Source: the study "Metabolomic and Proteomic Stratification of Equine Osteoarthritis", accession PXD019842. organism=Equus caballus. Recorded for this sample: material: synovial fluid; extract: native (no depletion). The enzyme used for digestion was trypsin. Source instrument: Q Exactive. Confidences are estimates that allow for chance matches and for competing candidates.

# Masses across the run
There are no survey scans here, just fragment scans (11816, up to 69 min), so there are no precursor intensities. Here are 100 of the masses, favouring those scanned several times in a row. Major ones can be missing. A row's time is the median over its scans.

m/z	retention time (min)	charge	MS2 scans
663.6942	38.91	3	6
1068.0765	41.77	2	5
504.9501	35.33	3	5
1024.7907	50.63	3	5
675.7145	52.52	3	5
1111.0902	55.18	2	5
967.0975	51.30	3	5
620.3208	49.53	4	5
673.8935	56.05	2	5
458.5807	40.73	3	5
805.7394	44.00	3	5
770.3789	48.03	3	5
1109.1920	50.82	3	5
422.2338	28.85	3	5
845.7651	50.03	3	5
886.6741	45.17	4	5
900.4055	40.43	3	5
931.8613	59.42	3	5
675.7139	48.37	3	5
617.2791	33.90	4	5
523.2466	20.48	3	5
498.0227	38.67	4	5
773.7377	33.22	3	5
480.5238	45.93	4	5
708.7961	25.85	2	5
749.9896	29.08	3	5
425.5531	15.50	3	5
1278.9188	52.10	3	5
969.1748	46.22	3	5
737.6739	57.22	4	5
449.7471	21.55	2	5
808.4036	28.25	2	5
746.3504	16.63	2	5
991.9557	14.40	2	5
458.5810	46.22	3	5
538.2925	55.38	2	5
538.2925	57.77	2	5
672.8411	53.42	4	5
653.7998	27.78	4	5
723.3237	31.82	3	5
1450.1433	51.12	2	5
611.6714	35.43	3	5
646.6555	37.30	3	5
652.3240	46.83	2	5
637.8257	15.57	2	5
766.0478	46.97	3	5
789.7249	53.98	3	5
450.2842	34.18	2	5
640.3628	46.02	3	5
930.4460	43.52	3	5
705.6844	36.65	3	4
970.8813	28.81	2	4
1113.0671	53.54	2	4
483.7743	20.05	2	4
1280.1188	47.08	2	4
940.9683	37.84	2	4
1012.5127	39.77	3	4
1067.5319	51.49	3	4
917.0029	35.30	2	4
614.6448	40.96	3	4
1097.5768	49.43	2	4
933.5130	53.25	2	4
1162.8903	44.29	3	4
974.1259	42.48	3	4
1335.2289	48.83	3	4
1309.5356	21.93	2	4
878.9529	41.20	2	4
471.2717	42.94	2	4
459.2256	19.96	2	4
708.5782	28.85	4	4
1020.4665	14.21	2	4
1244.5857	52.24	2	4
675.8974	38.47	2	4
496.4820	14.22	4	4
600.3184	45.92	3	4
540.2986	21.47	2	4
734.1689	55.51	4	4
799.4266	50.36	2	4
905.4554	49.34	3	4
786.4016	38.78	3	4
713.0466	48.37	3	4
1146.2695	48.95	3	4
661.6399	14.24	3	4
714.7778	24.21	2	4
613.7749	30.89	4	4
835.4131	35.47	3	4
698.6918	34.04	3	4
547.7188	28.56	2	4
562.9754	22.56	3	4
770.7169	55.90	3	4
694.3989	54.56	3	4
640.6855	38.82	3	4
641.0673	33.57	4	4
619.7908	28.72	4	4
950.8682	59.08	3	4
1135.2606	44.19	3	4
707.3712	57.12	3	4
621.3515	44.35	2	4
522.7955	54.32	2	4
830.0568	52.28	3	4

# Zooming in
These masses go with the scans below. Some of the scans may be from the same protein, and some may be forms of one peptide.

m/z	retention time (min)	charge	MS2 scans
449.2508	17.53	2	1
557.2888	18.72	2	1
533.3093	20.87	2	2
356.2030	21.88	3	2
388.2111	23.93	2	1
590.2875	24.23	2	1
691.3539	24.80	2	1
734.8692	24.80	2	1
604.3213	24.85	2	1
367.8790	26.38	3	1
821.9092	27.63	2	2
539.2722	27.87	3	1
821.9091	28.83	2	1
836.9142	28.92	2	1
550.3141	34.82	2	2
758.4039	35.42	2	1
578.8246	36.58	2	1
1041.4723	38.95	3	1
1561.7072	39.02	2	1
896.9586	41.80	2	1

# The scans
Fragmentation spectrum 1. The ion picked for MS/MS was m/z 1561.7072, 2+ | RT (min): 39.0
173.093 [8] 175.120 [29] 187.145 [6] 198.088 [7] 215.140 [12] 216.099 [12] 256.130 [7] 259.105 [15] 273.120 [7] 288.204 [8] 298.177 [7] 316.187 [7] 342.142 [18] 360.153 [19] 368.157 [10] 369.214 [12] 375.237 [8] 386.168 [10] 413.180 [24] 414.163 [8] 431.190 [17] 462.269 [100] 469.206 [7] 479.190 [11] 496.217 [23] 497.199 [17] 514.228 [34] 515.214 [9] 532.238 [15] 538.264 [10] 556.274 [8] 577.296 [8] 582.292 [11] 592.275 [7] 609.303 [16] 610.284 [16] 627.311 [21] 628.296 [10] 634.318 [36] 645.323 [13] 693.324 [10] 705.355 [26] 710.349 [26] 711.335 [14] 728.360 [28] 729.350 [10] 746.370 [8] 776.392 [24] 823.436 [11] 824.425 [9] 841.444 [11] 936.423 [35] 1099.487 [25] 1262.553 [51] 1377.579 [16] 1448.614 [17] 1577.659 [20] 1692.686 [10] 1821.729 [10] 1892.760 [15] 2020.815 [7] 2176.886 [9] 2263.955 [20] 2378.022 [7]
Matches:
1) SGNTATLTISGVQAEDEADYYC(cam)AAGDSSLR - 99%
From: a variant or close relative of Immmunoglobulin lambda light chain variable region (IGL, A0A0A1E6K4)
Annotated peaks:
462.269	y4
1262.553	y11
634.318	y6
936.423	y9
514.228	b6-H2O
175.120	y1
728.360	b8-H2O
705.355	y7
1099.487	y10
413.180	b5-H2O
776.392	y8
627.311	b7-H2O
2263.955	y21
1577.659	y14
360.153	b4
342.142	b4-H2O
431.190	b5
1448.614	y13
1377.579	y12
259.105	b3
532.238	b6
1892.760	y17
645.323	b7
215.140	internal TL
216.099	internal NT
841.444	b9-H2O
1821.729	y16
628.296	b7-NH3
1692.686	y15
729.350	b8-NH3
515.214	b6-NH3
375.237	y3
288.204	y2
577.296	y5
414.163	b5-NH3
746.370	b8
173.093	internal TA
198.088	internal NT-H2O
273.120	internal GNT
316.187	internal TLT
2020.815	y18
298.177	internal TLT-H2O
187.145	internal TL-CO

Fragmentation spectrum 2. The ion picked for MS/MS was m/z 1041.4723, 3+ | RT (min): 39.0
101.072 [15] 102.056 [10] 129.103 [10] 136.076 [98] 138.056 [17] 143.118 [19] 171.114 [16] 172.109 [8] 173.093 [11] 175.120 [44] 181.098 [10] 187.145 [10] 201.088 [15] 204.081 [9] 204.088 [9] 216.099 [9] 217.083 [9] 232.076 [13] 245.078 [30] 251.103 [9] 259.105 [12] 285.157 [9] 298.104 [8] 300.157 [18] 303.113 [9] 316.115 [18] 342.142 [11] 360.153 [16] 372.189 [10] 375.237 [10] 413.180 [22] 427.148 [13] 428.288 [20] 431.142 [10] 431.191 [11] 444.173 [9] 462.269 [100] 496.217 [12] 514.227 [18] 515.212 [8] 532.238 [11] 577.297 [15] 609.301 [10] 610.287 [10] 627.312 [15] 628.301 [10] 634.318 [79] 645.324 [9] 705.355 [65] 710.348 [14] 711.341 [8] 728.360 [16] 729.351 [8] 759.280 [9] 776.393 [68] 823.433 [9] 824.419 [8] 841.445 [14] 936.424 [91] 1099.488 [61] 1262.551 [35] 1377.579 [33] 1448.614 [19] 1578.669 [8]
Same neutral mass as scan 1, in a different charge state and at about the same time. Shared peaks include scan 1's y6, y7, y8, y9, y10, y11, y12 and y13.
Matches:
1) SGNTATLTISGVQAEDEADYYC(cam)AAGDSSLR - 99%
From: a variant or close relative of Immmunoglobulin lambda light chain variable region (IGL, A0A0A1E6K4)
Annotated peaks:
462.269	y4
136.076	immonium Y
936.424	y9
634.318	y6
776.393	y8
705.355	y7
1099.488	y10
175.120	y1
1262.551	y11
1377.579	y12
245.078	internal ED
413.180	b5-H2O
1448.614	y13
514.227	b6-H2O
316.115	internal AED
728.360	b8-H2O
360.153	b4
627.312	b7-H2O
577.297	y5
101.072	immonium Q
201.088	internal AE
841.445	b9-H2O
232.076	internal C(cam)A
259.105	b3
342.142	b4-H2O
532.238	b6
173.093	internal TA
431.191	b5
431.142	internal DEAD
372.189	internal SGVQ
375.237	y3
628.301	b7-NH3
102.056	immonium E
444.173	internal QAED
217.083	internal ED-CO
303.113	internal C(cam)AA
204.081	internal C(cam)A-CO
645.324	b7
216.099	internal NT
285.157	internal GVQ
515.212	b6-NH3
729.351	b8-NH3
298.104	internal AED-H2O

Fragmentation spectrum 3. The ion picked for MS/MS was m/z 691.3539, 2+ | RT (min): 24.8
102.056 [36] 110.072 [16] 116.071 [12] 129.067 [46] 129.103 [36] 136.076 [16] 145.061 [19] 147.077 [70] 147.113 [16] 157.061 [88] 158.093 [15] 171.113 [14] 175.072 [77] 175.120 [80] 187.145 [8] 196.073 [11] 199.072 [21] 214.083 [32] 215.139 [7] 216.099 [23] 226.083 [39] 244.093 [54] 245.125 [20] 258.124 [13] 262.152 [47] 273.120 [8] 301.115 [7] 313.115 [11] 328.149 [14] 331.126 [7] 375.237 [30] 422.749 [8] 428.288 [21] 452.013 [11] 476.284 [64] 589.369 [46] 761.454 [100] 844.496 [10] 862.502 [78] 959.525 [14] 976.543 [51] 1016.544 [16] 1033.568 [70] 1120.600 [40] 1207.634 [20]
Matches:
1) SSSSGNTATLTISR - 99%
From: Ig-like domain-containing protein (A0A3Q2I2H1)
Annotated peaks:
761.454	y7
157.061	b2-H2O
175.120	y1
862.502	y8
175.072	b2
1033.568	y10
147.077	a2
476.284	y4
244.093	b3-H2O
976.543	y9
262.152	y2
589.369	y5
1120.600	y11
375.237	y3
216.099	internal NT
1207.634	y12
245.125	y2-NH3
145.061	internal SG
1016.544	y10-NH3
158.093	y1-NH3
959.525	y9-NH3
844.496	y8-H2O
187.145	internal TL-CO
273.120	internal GNT
422.749	y8-H2O++
331.126	b4-H2O
215.139	internal TL

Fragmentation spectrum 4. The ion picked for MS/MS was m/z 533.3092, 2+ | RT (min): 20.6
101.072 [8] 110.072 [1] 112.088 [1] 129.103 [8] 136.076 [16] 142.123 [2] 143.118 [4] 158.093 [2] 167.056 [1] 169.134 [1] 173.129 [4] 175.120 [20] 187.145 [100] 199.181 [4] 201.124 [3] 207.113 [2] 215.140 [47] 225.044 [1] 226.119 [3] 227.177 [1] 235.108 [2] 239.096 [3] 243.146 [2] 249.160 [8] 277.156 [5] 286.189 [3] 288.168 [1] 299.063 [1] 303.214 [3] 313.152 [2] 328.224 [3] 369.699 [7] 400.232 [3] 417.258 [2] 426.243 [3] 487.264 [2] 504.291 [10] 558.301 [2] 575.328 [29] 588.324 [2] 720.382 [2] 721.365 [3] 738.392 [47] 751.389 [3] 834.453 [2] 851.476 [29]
Matches:
1) TLIYASNKR - 99%
From: a variant or close relative of Immmunoglobulin lambda light chain variable region (IGL, A0A0A1E6K4)
Annotated peaks:
187.145	a2
738.392	y6
215.140	b2
575.328	y5
851.476	y7
175.120	y1
136.076	immonium Y
504.291	y4
249.160	internal IY-CO
369.699	y6++
277.156	internal IY
199.181	internal LI-CO
328.224	b3
721.365	y6-NH3
426.243	y7++
286.189	y2-NH3
400.232	y3-NH3
303.214	y2
487.264	y4-NH3
207.113	internal YA-CO
558.301	y5-NH3
158.093	y1-NH3
235.108	internal YA
720.382	y6-H2O
834.453	y7-NH3
417.258	y3
243.146	internal NK
227.177	internal LI
288.168	y5++
112.088	immonium R-NH3

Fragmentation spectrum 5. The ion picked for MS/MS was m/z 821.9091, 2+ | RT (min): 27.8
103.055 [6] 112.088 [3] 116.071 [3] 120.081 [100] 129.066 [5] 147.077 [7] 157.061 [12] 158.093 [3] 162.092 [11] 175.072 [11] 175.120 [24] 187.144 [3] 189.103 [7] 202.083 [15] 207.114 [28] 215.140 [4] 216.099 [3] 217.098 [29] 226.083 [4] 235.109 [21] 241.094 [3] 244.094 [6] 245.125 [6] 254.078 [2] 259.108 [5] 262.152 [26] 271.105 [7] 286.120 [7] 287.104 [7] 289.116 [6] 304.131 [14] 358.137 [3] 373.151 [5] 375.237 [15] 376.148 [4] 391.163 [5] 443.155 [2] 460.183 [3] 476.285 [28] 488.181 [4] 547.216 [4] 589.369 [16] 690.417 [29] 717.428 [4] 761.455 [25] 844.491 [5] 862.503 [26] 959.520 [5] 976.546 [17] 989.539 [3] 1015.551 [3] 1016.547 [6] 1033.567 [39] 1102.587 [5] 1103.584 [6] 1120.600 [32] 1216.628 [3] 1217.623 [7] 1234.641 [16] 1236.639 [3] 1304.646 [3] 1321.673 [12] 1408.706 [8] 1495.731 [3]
Matches:
1) FSSSNSGNTATLTISR - 99%
From: a variant or close relative of Immmunoglobulin lambda light chain variable region (IGL, A0A0A1E6K4)
Annotated peaks:
120.081	immonium F
1033.567	y10
1120.600	y11
217.098	b2-H2O
690.417	y6
207.114	a2
476.285	y4
862.503	y8
262.152	y2
761.455	y7
175.120	y1
235.109	b2
976.546	y9
1234.641	y12
589.369	y5
375.237	y3
202.083	internal SN
304.131	b3-H2O
157.061	internal SS-H2O
1321.673	y13
175.072	internal SS
1408.706	y14
1217.623	y12-NH3
147.077	internal SS-CO
271.105	internal SSN-H2O
289.116	internal SSN
245.125	y2-NH3
1103.584	y11-H2O 13C
1016.547	y10-NH3
391.163	b4-H2O
1102.587	y11-H2O
844.491	y8-H2O
373.151	internal NSGN
959.520	y9-NH3
215.140	internal TL
376.148	internal SSSN
158.093	y1-NH3
216.099	internal NT
112.088	immonium R-NH3
1304.646	y13-NH3
1495.731	y15
1015.551	y10-H2O
1216.628	y12-H2O
187.144	internal TL-CO

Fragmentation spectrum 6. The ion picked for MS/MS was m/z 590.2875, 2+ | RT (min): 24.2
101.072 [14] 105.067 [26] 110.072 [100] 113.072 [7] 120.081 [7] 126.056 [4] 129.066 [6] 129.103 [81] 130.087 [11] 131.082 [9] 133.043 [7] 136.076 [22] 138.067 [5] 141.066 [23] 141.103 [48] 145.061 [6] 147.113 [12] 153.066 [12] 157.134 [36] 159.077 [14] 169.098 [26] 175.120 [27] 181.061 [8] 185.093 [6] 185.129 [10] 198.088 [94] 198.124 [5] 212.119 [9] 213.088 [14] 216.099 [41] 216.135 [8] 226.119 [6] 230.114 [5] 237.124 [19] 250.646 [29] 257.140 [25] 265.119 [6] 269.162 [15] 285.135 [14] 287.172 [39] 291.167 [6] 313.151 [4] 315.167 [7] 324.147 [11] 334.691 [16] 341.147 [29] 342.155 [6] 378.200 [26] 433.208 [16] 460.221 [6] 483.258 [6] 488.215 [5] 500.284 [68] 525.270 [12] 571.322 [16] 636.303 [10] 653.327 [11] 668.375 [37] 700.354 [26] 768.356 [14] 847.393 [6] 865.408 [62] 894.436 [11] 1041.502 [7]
Matches:
1) ASGVPDQFSGSK - 99%
From: Immmunoglobulin lambda light chain variable region (IGL, A0A0A1E6I5)
Annotated peaks:
198.088	b3-H2O
129.103	y1-H2O
865.408	y8
216.099	b3
287.172	a4
341.147	internal PDQ
378.200	y4
141.066	b2-H2O
433.208	y8++
159.077	b2
768.356	y7
101.072	immonium Q
147.113	y1
525.270	y5
130.087	y1-NH3
653.327	y6
636.303	y6-NH3
131.082	a2
216.135	y2-H2O
315.167	b4
120.081	immonium F
847.393	y8-H2O
291.167	y3
488.215	internal PDQF

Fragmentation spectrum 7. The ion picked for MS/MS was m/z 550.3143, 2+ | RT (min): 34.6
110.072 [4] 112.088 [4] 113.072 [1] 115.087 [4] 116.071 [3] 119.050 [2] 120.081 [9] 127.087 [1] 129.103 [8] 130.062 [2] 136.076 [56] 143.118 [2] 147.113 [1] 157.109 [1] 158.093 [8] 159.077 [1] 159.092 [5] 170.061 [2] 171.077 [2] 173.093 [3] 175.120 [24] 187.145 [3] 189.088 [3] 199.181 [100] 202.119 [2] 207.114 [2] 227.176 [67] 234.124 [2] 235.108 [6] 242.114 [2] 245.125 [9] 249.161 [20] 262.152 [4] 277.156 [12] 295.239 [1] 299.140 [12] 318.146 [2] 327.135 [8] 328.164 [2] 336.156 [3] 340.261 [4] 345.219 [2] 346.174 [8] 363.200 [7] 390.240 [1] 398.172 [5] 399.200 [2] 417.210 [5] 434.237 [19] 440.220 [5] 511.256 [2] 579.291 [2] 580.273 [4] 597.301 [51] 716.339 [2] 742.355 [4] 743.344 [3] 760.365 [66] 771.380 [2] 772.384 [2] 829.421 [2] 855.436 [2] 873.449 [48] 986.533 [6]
Matches:
1) LLIYYATSR - 99%
From: Immmunoglobulin lambda light chain variable region (IGL, A0A0A1E9A8)
Annotated peaks:
199.181	a2
227.176	b2
760.365	y6
136.076	immonium Y
597.301	y5
873.449	y7
175.120	y1
249.161	internal IY-CO
434.237	y4
277.156	internal IY
299.140	internal YY-CO
245.125	y2-NH3
327.135	internal YY
346.174	y3-NH3
158.093	y1-NH3
363.200	y3
986.533	y8
235.108	internal YA
440.220	internal IYY
417.210	y4-NH3
398.172	internal YYA
580.273	y5-NH3
262.152	y2
742.355	y6-H2O
112.088	immonium R-NH3
340.261	b3
743.344	y6-NH3
336.156	internal YAT
189.088	internal TS
173.093	internal AT
207.114	internal YA-CO
855.436	y7-H2O
579.291	y5-H2O
511.256	internal IYYA
318.146	internal YAT-H2O
171.077	internal TS-H2O
390.240	internal LIY
157.109	y1-H2O

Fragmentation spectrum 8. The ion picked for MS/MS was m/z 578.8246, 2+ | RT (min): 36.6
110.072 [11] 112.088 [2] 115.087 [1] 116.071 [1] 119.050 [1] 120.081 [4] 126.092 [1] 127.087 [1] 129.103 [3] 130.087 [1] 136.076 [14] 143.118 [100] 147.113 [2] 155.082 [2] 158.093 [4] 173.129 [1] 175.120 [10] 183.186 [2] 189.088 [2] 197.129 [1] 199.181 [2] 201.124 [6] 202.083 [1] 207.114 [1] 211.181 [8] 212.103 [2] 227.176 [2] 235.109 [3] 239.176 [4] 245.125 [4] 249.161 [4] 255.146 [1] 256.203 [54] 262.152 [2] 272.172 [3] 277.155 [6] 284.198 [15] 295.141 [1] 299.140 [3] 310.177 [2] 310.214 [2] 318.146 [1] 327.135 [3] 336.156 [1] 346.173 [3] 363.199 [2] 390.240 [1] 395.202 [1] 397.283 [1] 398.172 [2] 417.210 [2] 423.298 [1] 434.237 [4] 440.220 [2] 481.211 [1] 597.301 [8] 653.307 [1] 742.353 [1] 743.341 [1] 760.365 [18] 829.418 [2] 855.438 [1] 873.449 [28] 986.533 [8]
Against scan 7, this peptide measures about 57.02 Da heavier. Recurring here: scan 7's y1, y2, y3, y4, y5, y6, y7 and y8. Moved by the same mass: scan 7's b2 to 284.198, b3 to 397.283.
Matches:
1) (cam)-LLIYYATSR - 85%
From: Immmunoglobulin lambda light chain variable region (IGL, A0A0A1E9A8)
Annotated peaks:
143.118	a1
256.203	a2
873.449	y7
760.365	y6
284.198	b2
136.076	immonium Y
175.120	y1
597.301	y5
986.533	y8
277.155	internal IY
434.237	y4
249.161	internal IY-CO
245.125	y2-NH3
158.093	y1-NH3
299.140	internal YY-CO
327.135	internal YY
346.173	y3-NH3
235.109	internal YA
199.181	internal LI-CO
440.220	internal IYY
363.199	y3
262.152	y2
417.210	y4-NH3
112.088	immonium R-NH3
227.176	internal LI
398.172	internal YYA
189.088	internal TS
397.283	b3
207.114	internal YA-CO
336.156	internal YAT
390.240	internal LIY
855.438	y7-H2O
743.341	y6-NH3
318.146	internal YAT-H2O
742.353	y6-H2O

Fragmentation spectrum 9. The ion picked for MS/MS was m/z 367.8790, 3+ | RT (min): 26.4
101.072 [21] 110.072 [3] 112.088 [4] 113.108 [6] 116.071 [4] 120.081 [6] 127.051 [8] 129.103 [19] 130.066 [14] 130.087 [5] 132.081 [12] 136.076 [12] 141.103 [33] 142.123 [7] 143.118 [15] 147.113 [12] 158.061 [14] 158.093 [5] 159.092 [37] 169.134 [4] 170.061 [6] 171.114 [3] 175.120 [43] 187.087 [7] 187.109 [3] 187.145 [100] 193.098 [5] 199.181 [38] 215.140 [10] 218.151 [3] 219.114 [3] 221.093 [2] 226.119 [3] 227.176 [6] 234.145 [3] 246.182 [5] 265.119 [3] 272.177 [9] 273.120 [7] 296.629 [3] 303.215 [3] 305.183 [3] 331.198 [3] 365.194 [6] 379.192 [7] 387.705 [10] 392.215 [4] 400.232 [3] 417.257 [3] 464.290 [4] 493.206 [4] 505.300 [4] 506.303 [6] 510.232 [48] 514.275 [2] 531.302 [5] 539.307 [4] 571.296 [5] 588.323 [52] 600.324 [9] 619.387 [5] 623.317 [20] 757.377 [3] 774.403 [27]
Matches:
1) TLIWGNNKR - 99%
From: a variant or close relative of Immmunoglobulin lambda light chain variable region (IGL, A0A0A1E6K4)
Annotated peaks:
187.145	a2
588.323	y5
175.120	y1
199.181	internal LI-CO
159.092	immonium W
774.403	y6
387.705	y6++
215.140	b2
379.192	y6-NH3++
227.176	internal LI
158.093	y1-NH3
531.302	y4
571.296	y5-NH3
112.088	immonium R-NH3
303.215	y2
417.257	y3
757.377	y6-NH3
400.232	y3-NH3
514.275	y4-NH3

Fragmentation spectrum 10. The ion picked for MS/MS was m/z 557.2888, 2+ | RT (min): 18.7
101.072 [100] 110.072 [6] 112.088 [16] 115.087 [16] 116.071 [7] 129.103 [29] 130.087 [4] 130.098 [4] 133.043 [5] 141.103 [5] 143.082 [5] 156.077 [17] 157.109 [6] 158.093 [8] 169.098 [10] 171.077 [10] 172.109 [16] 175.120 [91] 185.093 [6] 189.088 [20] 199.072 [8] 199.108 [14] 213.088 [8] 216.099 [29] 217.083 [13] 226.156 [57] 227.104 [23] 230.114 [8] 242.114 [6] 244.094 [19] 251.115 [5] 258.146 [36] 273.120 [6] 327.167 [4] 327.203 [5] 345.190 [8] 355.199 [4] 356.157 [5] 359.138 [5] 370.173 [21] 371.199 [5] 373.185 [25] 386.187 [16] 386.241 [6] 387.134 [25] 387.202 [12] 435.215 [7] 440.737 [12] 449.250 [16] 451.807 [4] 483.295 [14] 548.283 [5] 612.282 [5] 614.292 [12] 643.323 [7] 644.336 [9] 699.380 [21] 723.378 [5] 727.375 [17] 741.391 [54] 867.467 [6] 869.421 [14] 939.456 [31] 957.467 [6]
Matches:
1) SERPSGIPDR - 99%
From: a variant or close relative of Immmunoglobulin lambda light chain variable region (IGL, A0A0A1E6K4)
Annotated peaks:
175.120	y1
741.391	y7
258.146	internal SGI
939.456	b9
373.185	b3
370.173	y3-NH3
699.380	a7
189.088	a2
727.375	b7
112.088	immonium R-NH3
449.250	y8++
217.083	b2
440.737	y8-NH3++
387.202	y3
614.292	b6
644.336	y6
158.093	y1-NH3
199.072	b2-H2O
345.190	a3
273.120	y2-NH3
242.114	internal PSG
157.109	y1-H2O
548.283	p-H2O++
371.199	y7++
356.157	b3-NH3
723.378	y7-H2O
355.199	internal PSGI

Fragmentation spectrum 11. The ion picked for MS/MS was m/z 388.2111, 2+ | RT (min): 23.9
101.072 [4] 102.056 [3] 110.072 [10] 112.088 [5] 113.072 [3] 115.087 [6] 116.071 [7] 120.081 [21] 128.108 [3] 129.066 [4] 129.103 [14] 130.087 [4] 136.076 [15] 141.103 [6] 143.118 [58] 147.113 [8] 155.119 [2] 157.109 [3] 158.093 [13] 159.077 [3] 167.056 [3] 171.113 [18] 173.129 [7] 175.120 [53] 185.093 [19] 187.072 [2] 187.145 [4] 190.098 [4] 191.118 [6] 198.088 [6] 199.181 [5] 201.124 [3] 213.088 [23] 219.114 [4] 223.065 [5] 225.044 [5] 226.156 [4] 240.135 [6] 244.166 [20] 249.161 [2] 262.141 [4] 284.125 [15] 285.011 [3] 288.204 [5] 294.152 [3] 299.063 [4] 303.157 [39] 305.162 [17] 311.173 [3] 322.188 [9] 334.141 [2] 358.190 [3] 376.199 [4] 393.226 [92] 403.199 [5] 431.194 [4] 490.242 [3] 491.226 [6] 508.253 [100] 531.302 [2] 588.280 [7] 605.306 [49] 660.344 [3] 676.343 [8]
Matches:
1) VAPDAFR - 99%
From: Leucine rich alpha-2-glycoprotein 1 (LRG1, A0A9L0T558)
Annotated peaks:
508.253	y4
393.226	y3
143.118	a2
175.120	y1
605.306	y5
303.157	y5++
213.088	internal PD
120.081	immonium F
185.093	internal PD-CO
171.113	b2
305.162	y2-NH3
284.125	internal APD
158.093	y1-NH3
322.188	y2
676.343	y6
588.280	y5-NH3
191.118	internal AF-CO
491.226	y4-NH3
112.088	immonium R-NH3
376.199	y3-NH3
219.114	internal AF
431.194	internal PDAF
159.077	internal DA-CO
490.242	y4-H2O
157.109	y1-H2O
294.152	y5-H2O++
334.141	internal DAF
187.072	internal DA

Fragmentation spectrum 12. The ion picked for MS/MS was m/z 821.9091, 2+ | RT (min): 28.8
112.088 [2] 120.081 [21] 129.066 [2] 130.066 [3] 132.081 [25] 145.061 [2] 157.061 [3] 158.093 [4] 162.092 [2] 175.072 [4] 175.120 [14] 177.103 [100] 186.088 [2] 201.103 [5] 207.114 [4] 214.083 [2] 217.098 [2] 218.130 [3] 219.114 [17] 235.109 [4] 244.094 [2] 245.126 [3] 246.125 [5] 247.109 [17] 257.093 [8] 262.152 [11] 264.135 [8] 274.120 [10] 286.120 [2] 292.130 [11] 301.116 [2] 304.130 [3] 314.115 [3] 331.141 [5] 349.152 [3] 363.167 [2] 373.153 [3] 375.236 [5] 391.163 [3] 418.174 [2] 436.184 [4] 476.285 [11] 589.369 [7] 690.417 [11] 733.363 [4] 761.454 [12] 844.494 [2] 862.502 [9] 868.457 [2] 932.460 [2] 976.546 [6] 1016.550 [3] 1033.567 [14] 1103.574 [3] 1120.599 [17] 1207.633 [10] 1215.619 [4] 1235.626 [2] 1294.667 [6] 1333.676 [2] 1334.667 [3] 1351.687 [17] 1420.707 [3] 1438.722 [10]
Matches:
1) FSSNSSGNTATLTISR - 45%
2) FSSSNSGNTATLTISR - 30%
The order of two neighbouring residues is in doubt.
Annotated peaks (top candidate):
120.081	immonium F
1120.599	y11
1033.567	y10
175.120	y1
761.454	y7
690.417	y6
476.285	y4
262.152	y2
1207.633	y12
862.502	y8
589.369	y5
976.546	y9
375.236	y3
158.093	y1-NH3
207.114	a2
436.184	b4
235.109	b2
245.126	y2-NH3
304.130	b3-H2O
1016.550	y10-NH3
1103.574	y11-NH3
844.494	y8-H2O
418.174	b4-H2O
217.098	b2-H2O
112.088	immonium R-NH3

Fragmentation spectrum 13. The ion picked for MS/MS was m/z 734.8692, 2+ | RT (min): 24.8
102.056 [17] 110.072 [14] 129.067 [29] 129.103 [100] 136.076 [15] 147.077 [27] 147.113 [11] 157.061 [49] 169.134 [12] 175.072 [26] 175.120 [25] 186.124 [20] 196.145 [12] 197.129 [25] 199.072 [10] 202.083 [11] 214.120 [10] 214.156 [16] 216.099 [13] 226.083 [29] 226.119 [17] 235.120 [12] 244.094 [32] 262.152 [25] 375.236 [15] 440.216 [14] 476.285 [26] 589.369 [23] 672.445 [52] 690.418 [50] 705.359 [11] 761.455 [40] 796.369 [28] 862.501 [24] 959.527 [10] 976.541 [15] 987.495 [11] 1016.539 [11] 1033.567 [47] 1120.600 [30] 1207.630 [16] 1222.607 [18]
Compared with scan 3, the neutral mass is about 87.03 Da heavier. Recurring here: scan 3's y4, y5, y7, y8, y9, y10, y11 and y12.
Matches:
1) SSSSSGNTATLTISR - 99%
From: Ig-like domain-containing protein (A0A3Q2I2H1)
Annotated peaks:
690.418	y6
157.061	b2-H2O
1033.567	y10
761.455	y7
244.094	b3-H2O
1120.600	y11
147.077	a2
476.285	y4
175.072	b2
175.120	y1
262.152	y2
862.501	y8
589.369	y5
1207.630	y12
976.541	y9
375.236	y3
216.099	internal NT
1016.539	y10-NH3
959.527	y9-NH3

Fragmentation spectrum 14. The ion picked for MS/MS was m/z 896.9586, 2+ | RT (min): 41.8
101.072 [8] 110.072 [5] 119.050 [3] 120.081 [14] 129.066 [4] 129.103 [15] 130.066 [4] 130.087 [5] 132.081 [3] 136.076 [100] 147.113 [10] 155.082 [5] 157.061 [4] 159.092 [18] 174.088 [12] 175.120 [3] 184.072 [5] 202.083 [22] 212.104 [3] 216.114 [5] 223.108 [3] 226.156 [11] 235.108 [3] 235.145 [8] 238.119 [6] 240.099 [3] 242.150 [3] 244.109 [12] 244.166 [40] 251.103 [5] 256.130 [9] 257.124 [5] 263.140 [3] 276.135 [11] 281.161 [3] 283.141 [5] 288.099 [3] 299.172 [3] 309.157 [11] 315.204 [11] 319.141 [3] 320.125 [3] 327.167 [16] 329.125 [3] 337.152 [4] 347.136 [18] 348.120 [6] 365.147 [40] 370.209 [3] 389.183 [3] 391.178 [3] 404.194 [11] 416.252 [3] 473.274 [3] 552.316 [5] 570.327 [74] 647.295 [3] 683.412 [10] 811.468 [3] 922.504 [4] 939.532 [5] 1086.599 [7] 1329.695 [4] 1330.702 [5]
Matches:
1) YNAVGWYQQIPGTAPK - 98%
From: a variant or close relative of Immmunoglobulin lambda light chain variable region (IGL, A0A0A1E6K4)
Annotated peaks:
136.076	immonium Y
570.327	y6
244.166	y2
159.092	immonium W
327.167	internal PGTA
129.103	y1-H2O
244.109	internal GW
315.204	y3
226.156	y2-H2O
147.113	y1
683.412	y7
256.130	internal PGT
101.072	immonium Q
238.119	internal PGT-H2O
552.316	y6-H2O
216.114	internal GW-CO
257.124	internal QQ
155.082	internal PG
130.087	y1-NH3
939.532	y9
922.504	y9-NH3
416.252	y4
370.209	internal QQI
473.274	y5
811.468	y8
242.150	internal QI

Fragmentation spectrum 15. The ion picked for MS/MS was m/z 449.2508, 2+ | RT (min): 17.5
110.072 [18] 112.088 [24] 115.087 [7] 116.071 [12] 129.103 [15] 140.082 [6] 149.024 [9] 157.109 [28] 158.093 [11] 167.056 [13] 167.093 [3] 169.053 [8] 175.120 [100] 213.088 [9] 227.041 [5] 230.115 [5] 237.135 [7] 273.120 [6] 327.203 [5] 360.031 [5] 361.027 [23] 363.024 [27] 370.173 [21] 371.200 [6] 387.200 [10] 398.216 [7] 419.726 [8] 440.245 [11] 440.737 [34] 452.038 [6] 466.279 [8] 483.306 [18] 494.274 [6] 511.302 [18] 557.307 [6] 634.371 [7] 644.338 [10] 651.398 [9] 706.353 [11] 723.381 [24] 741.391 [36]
Against scan 10, the neutral mass is about 216.08 Da lighter. The peaks in common include scan 10's y1, y3, y6, y7 and y7++. Shifted by that mass: scan 10's b6 to 398.216 (b4 here), b7 to 511.302 (b5 here), b9 to 723.381 (b7 here).
Matches:
1) RPSGIPDR - 99%
From: a variant or close relative of Immmunoglobulin lambda light chain variable region (IGL, A0A0A1E6K4)
Annotated peaks:
175.120	y1
741.391	y7
440.737	p-NH3++
157.109	y1-H2O
112.088	immonium R-NH3
723.381	b7
370.173	y3-NH3
511.302	b5
483.306	a5
706.353	b7-NH3
440.245	p-H2O++
158.093	y1-NH3
644.338	y6
387.200	y3
213.088	internal PD
398.216	b4
237.135	b2-NH3
494.274	b5-NH3
557.307	y5
371.200	y7++
273.120	y2-NH3

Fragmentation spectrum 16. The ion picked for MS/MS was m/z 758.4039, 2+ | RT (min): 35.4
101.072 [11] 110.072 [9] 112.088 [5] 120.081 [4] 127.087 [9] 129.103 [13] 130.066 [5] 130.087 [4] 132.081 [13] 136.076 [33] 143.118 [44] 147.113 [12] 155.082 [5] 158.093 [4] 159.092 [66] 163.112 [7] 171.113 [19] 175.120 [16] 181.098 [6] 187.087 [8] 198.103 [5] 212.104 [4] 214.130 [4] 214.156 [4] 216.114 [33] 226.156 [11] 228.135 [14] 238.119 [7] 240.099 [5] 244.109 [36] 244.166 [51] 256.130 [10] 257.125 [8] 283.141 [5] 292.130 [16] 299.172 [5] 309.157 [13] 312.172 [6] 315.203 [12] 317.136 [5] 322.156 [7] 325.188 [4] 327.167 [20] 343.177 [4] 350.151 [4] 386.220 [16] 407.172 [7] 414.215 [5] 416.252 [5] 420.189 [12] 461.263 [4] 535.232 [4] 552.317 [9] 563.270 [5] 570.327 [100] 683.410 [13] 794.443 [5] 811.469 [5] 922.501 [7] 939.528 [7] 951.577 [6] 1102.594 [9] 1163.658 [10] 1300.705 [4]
Compared with scan 14, the neutral mass is about 277.11 Da lighter. Shared peaks include scan 14's y1, y2, y3, y4, y6, y7, y8 and y9.
Matches:
1) AVGWYQQIPGTAPK - 99%
From: a variant or close relative of Immmunoglobulin lambda light chain variable region (IGL, A0A0A1E6K4)
Annotated peaks:
570.327	y6
159.092	immonium W
244.166	y2
143.118	a2
244.109	internal GW
136.076	immonium Y
216.114	internal GW-CO
327.167	internal PGTA
171.113	b2
292.130	internal YQ
386.220	a4
228.135	b3
129.103	y1-H2O
683.410	y7
147.113	y1
420.189	internal YQQ
315.203	y3
101.072	immonium Q
226.156	y2-H2O
256.130	internal PGT
552.317	y6-H2O
1102.594	y10
127.087	internal PG-CO
257.125	internal QQ
322.156	internal WY-CO
922.501	y9-NH3
407.172	internal GWY
939.528	y9
238.119	internal PGT-H2O
414.215	b4
155.082	internal PG
416.252	y4
811.469	y8
794.443	y8-NH3
130.087	y1-NH3
461.263	y9-H2O++
535.232	internal GWYQ
350.151	internal WY
343.177	internal VGW

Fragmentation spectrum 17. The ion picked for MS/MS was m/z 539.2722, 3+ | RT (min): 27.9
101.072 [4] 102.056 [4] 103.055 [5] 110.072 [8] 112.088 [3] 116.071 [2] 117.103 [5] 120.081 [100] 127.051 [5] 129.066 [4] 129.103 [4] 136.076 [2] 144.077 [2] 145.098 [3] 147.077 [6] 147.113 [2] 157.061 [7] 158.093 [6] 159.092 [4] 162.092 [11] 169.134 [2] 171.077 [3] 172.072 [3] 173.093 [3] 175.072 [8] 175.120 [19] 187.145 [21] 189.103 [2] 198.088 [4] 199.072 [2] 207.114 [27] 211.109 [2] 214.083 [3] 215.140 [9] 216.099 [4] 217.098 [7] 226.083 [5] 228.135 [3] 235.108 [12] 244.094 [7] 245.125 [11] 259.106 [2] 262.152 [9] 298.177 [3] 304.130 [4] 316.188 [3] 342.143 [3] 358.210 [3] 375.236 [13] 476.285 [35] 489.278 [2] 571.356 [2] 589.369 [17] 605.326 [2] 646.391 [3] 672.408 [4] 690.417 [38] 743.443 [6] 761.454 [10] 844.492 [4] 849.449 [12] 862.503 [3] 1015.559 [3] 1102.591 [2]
Relative to scan 13, the neutral mass is about 147.07 Da heavier. The peaks in common include that scan's y1, y2, y3, y4, y5, y6, y7 and y8.
Matches:
1) FSSSSSGNTATLTISR - 99%
From: Ig-like domain-containing protein (A0A3Q2I2H1)
Annotated peaks:
120.081	immonium F
690.417	y6
476.285	y4
207.114	a2
187.145	internal TL-CO
175.120	y1
589.369	y5
375.236	y3
235.108	b2
245.125	y2-NH3
761.454	y7
215.140	internal TL
262.152	y2
175.072	internal SS
217.098	b2-H2O
157.061	internal SS-H2O
147.077	internal SS-CO
158.093	y1-NH3
743.443	y7-H2O
672.408	y6-H2O
216.099	internal NT
304.130	b3-H2O
198.088	internal NT-H2O
844.492	y8-H2O
173.093	internal TA
145.098	internal TA-CO
1015.559	y10-H2O
298.177	internal TLT-H2O
172.072	internal GN
862.503	y8
316.188	internal TLT
358.210	y3-NH3
112.088	immonium R-NH3
259.106	internal SGN
144.077	internal GN-CO
571.356	y5-H2O
1102.591	y11-H2O

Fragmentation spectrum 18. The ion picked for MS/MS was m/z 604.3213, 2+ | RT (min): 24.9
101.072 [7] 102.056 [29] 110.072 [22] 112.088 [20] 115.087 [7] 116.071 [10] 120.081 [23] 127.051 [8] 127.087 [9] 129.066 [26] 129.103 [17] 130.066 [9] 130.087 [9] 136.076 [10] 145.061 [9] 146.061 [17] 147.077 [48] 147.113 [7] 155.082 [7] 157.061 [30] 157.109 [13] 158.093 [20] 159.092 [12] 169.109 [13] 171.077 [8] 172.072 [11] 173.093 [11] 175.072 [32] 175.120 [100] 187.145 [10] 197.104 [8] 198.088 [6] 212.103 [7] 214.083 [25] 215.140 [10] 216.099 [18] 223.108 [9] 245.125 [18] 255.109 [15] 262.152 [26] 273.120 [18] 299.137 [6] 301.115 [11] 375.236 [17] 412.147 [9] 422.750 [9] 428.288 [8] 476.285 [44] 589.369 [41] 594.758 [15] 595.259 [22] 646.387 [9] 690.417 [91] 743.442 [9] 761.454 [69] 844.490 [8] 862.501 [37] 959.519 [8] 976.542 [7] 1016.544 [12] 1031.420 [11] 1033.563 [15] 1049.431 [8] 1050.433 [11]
Relative to scan 3, the neutral mass is about 174.07 Da lighter. The peaks in common include scan 3's y2, y3, y4, y5, y7, y8, y9 and y10.
Matches:
1) SSGNTATLTISR - 99%
From: Ig-like domain-containing protein (A0A3Q2I2H1)
Annotated peaks:
175.120	y1
690.417	y6
761.454	y7
147.077	a2
476.285	y4
589.369	y5
862.501	y8
175.072	b2
157.061	b2-H2O
262.152	y2
214.083	b3-H2O
112.088	immonium R-NH3
158.093	y1-NH3
245.125	y2-NH3
273.120	internal GNT
216.099	internal NT
375.236	y3
1033.563	y10
255.109	internal GNT-H2O
157.109	y1-H2O
1016.544	y10-NH3
173.093	internal TA
172.072	internal GN
187.145	internal TL-CO
215.140	internal TL
422.750	y8-H2O++
743.442	y7-H2O
145.061	internal SG
844.490	y8-H2O
127.051	internal SG-H2O
959.519	y9-NH3
976.542	y9
155.082	internal TA-H2O
198.088	internal NT-H2O

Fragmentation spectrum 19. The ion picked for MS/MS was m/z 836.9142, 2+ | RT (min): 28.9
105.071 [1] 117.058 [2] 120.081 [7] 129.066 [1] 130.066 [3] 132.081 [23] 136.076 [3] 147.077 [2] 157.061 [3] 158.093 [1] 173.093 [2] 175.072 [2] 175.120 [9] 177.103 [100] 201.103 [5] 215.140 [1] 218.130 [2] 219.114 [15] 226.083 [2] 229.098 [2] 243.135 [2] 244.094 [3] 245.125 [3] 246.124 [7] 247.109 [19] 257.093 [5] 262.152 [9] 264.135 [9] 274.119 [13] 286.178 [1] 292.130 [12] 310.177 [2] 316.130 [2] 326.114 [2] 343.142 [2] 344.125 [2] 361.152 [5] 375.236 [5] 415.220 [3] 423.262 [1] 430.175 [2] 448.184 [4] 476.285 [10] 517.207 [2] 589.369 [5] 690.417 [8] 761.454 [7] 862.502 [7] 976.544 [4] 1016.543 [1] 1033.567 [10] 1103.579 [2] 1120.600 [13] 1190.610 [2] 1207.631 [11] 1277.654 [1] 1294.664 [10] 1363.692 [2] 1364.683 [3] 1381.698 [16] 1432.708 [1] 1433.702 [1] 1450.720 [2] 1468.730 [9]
Relative to scan 17, the neutral mass is about 57.02 Da heavier. Recurring here: scan 17's y1, y2, y3, y4, y5, y6, y7 and y8. Moved by the same mass: scan 17's b2 to 292.130.
Matches:
1) (cam)-FSSSSSGNTATLTISR - 80%
From: Ig-like domain-containing protein (A0A3Q2I2H1), if the peptide is right
Annotated peaks:
177.103	a1
1381.698	y14
274.119	b2-H2O
1120.600	y11
292.130	b2
1207.631	y12
1033.567	y10
476.285	y4
1294.664	y13
262.152	y2
264.135	a2
175.120	y1
1468.730	y15
690.417	y6
761.454	y7
120.081	immonium F
862.502	y8
589.369	y5
375.236	y3
361.152	b3-H2O
976.544	y9
448.184	b4-H2O
245.125	y2-NH3
157.061	internal SS-H2O
175.072	internal SS
173.093	internal TA
1450.720	y15-H2O
1363.692	y14-H2O
1190.610	y12-NH3
1103.579	y11-NH3
147.077	internal SS-CO
286.178	internal ATL
158.093	y1-NH3
1016.543	y10-NH3
215.140	internal TL

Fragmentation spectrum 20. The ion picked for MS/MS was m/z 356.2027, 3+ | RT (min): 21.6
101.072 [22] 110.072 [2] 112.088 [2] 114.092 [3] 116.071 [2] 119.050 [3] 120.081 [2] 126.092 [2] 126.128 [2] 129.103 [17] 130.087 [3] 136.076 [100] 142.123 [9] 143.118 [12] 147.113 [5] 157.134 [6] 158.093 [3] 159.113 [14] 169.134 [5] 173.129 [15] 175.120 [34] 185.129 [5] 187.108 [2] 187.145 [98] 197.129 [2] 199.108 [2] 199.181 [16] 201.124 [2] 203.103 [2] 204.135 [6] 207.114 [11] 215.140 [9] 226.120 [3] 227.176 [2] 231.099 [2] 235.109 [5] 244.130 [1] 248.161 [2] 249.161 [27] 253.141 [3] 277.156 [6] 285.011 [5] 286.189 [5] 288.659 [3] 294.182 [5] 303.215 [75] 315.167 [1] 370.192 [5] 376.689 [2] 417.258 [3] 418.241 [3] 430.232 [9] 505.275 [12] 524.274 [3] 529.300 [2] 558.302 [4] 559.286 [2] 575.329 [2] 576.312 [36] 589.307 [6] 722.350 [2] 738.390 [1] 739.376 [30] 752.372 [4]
Against scan 4, the neutral mass is about 0.98 Da heavier. Recurring here: scan 4's b2, y1 and y2. Shifted by that mass, divided by the ion's charge: scan 4's y3 to 418.241, y4 to 505.275, y5 to 576.312, y5++ to 288.659, y6 to 739.376.
Matches:
1) TLIYASN(deam)KR - 99%
From: a variant or close relative of Immmunoglobulin lambda light chain variable region (IGL, A0A0A1E6K4)
Annotated peaks:
136.076	immonium Y
187.145	a2
303.215	y2
576.312	y5
175.120	y1
739.376	y6
249.161	internal IY-CO
199.181	internal LI-CO
505.275	y4
207.114	internal YA-CO
215.140	b2
277.156	internal IY
235.109	internal YA
286.189	y2-NH3
370.192	y6++
558.302	y5-H2O
158.093	y1-NH3
288.659	y5++
418.241	y3
253.141	y4++
227.176	internal LI
112.088	immonium R-NH3
559.286	y5-NH3
197.129	b2-H2O
722.350	y6-NH3
244.130	internal N(deam)K

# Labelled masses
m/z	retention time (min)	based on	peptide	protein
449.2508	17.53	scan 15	RPSGIPDR	a variant or close relative of IGL
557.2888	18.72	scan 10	SERPSGIPDR	a variant or close relative of IGL
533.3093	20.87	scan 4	TLIYASNKR	a variant or close relative of IGL
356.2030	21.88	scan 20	TLIYASN(deam)KR	a variant or close relative of IGL
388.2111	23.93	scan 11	VAPDAFR	LRG1
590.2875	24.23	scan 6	ASGVPDQFSGSK	IGL
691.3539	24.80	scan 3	SSSSGNTATLTISR	Ig-like domain-containing protein (A0A3Q2I2H1)
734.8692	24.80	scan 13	SSSSSGNTATLTISR	Ig-like domain-containing protein (A0A3Q2I2H1)
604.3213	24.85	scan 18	SSGNTATLTISR	Ig-like domain-containing protein (A0A3Q2I2H1)
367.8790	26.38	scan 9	TLIWGNNKR	a variant or close relative of IGL
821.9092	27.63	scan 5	FSSSNSGNTATLTISR	a variant or close relative of IGL
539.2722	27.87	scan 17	FSSSSSGNTATLTISR	Ig-like domain-containing protein (A0A3Q2I2H1)
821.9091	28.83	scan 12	FSSNSSGNTATLTISR (only a guess)	-
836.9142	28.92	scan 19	(cam)-FSSSSSGNTATLTISR (uncertain)	Ig-like domain-containing protein (A0A3Q2I2H1), if the peptide is right
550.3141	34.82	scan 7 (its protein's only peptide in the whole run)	LLIYYATSR	IGL (rests on one peptide)
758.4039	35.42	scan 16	AVGWYQQIPGTAPK	a variant or close relative of IGL
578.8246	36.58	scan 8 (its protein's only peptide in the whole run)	(cam)-LLIYYATSR	IGL (rests on one peptide)
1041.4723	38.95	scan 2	SGNTATLTISGVQAEDEADYYC(cam)AAGDSSLR	a variant or close relative of IGL
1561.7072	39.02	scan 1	SGNTATLTISGVQAEDEADYYC(cam)AAGDSSLR	a variant or close relative of IGL
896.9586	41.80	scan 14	YNAVGWYQQIPGTAPK	a variant or close relative of IGL

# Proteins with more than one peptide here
- Scans 1, 2, 4, 5, 9, 10, 14, 15, 16 and 20: 8 peptides of Immmunoglobulin lambda light chain variable region (IGL, A0A0A1E6K4) or of its close relatives.
- Scans 3, 13, 17 and 18: 4 peptides of Ig-like domain-containing protein (A0A3Q2I2H1). These scans cover residues 61-76 of its 100 residues. Scan 19 may belong here too.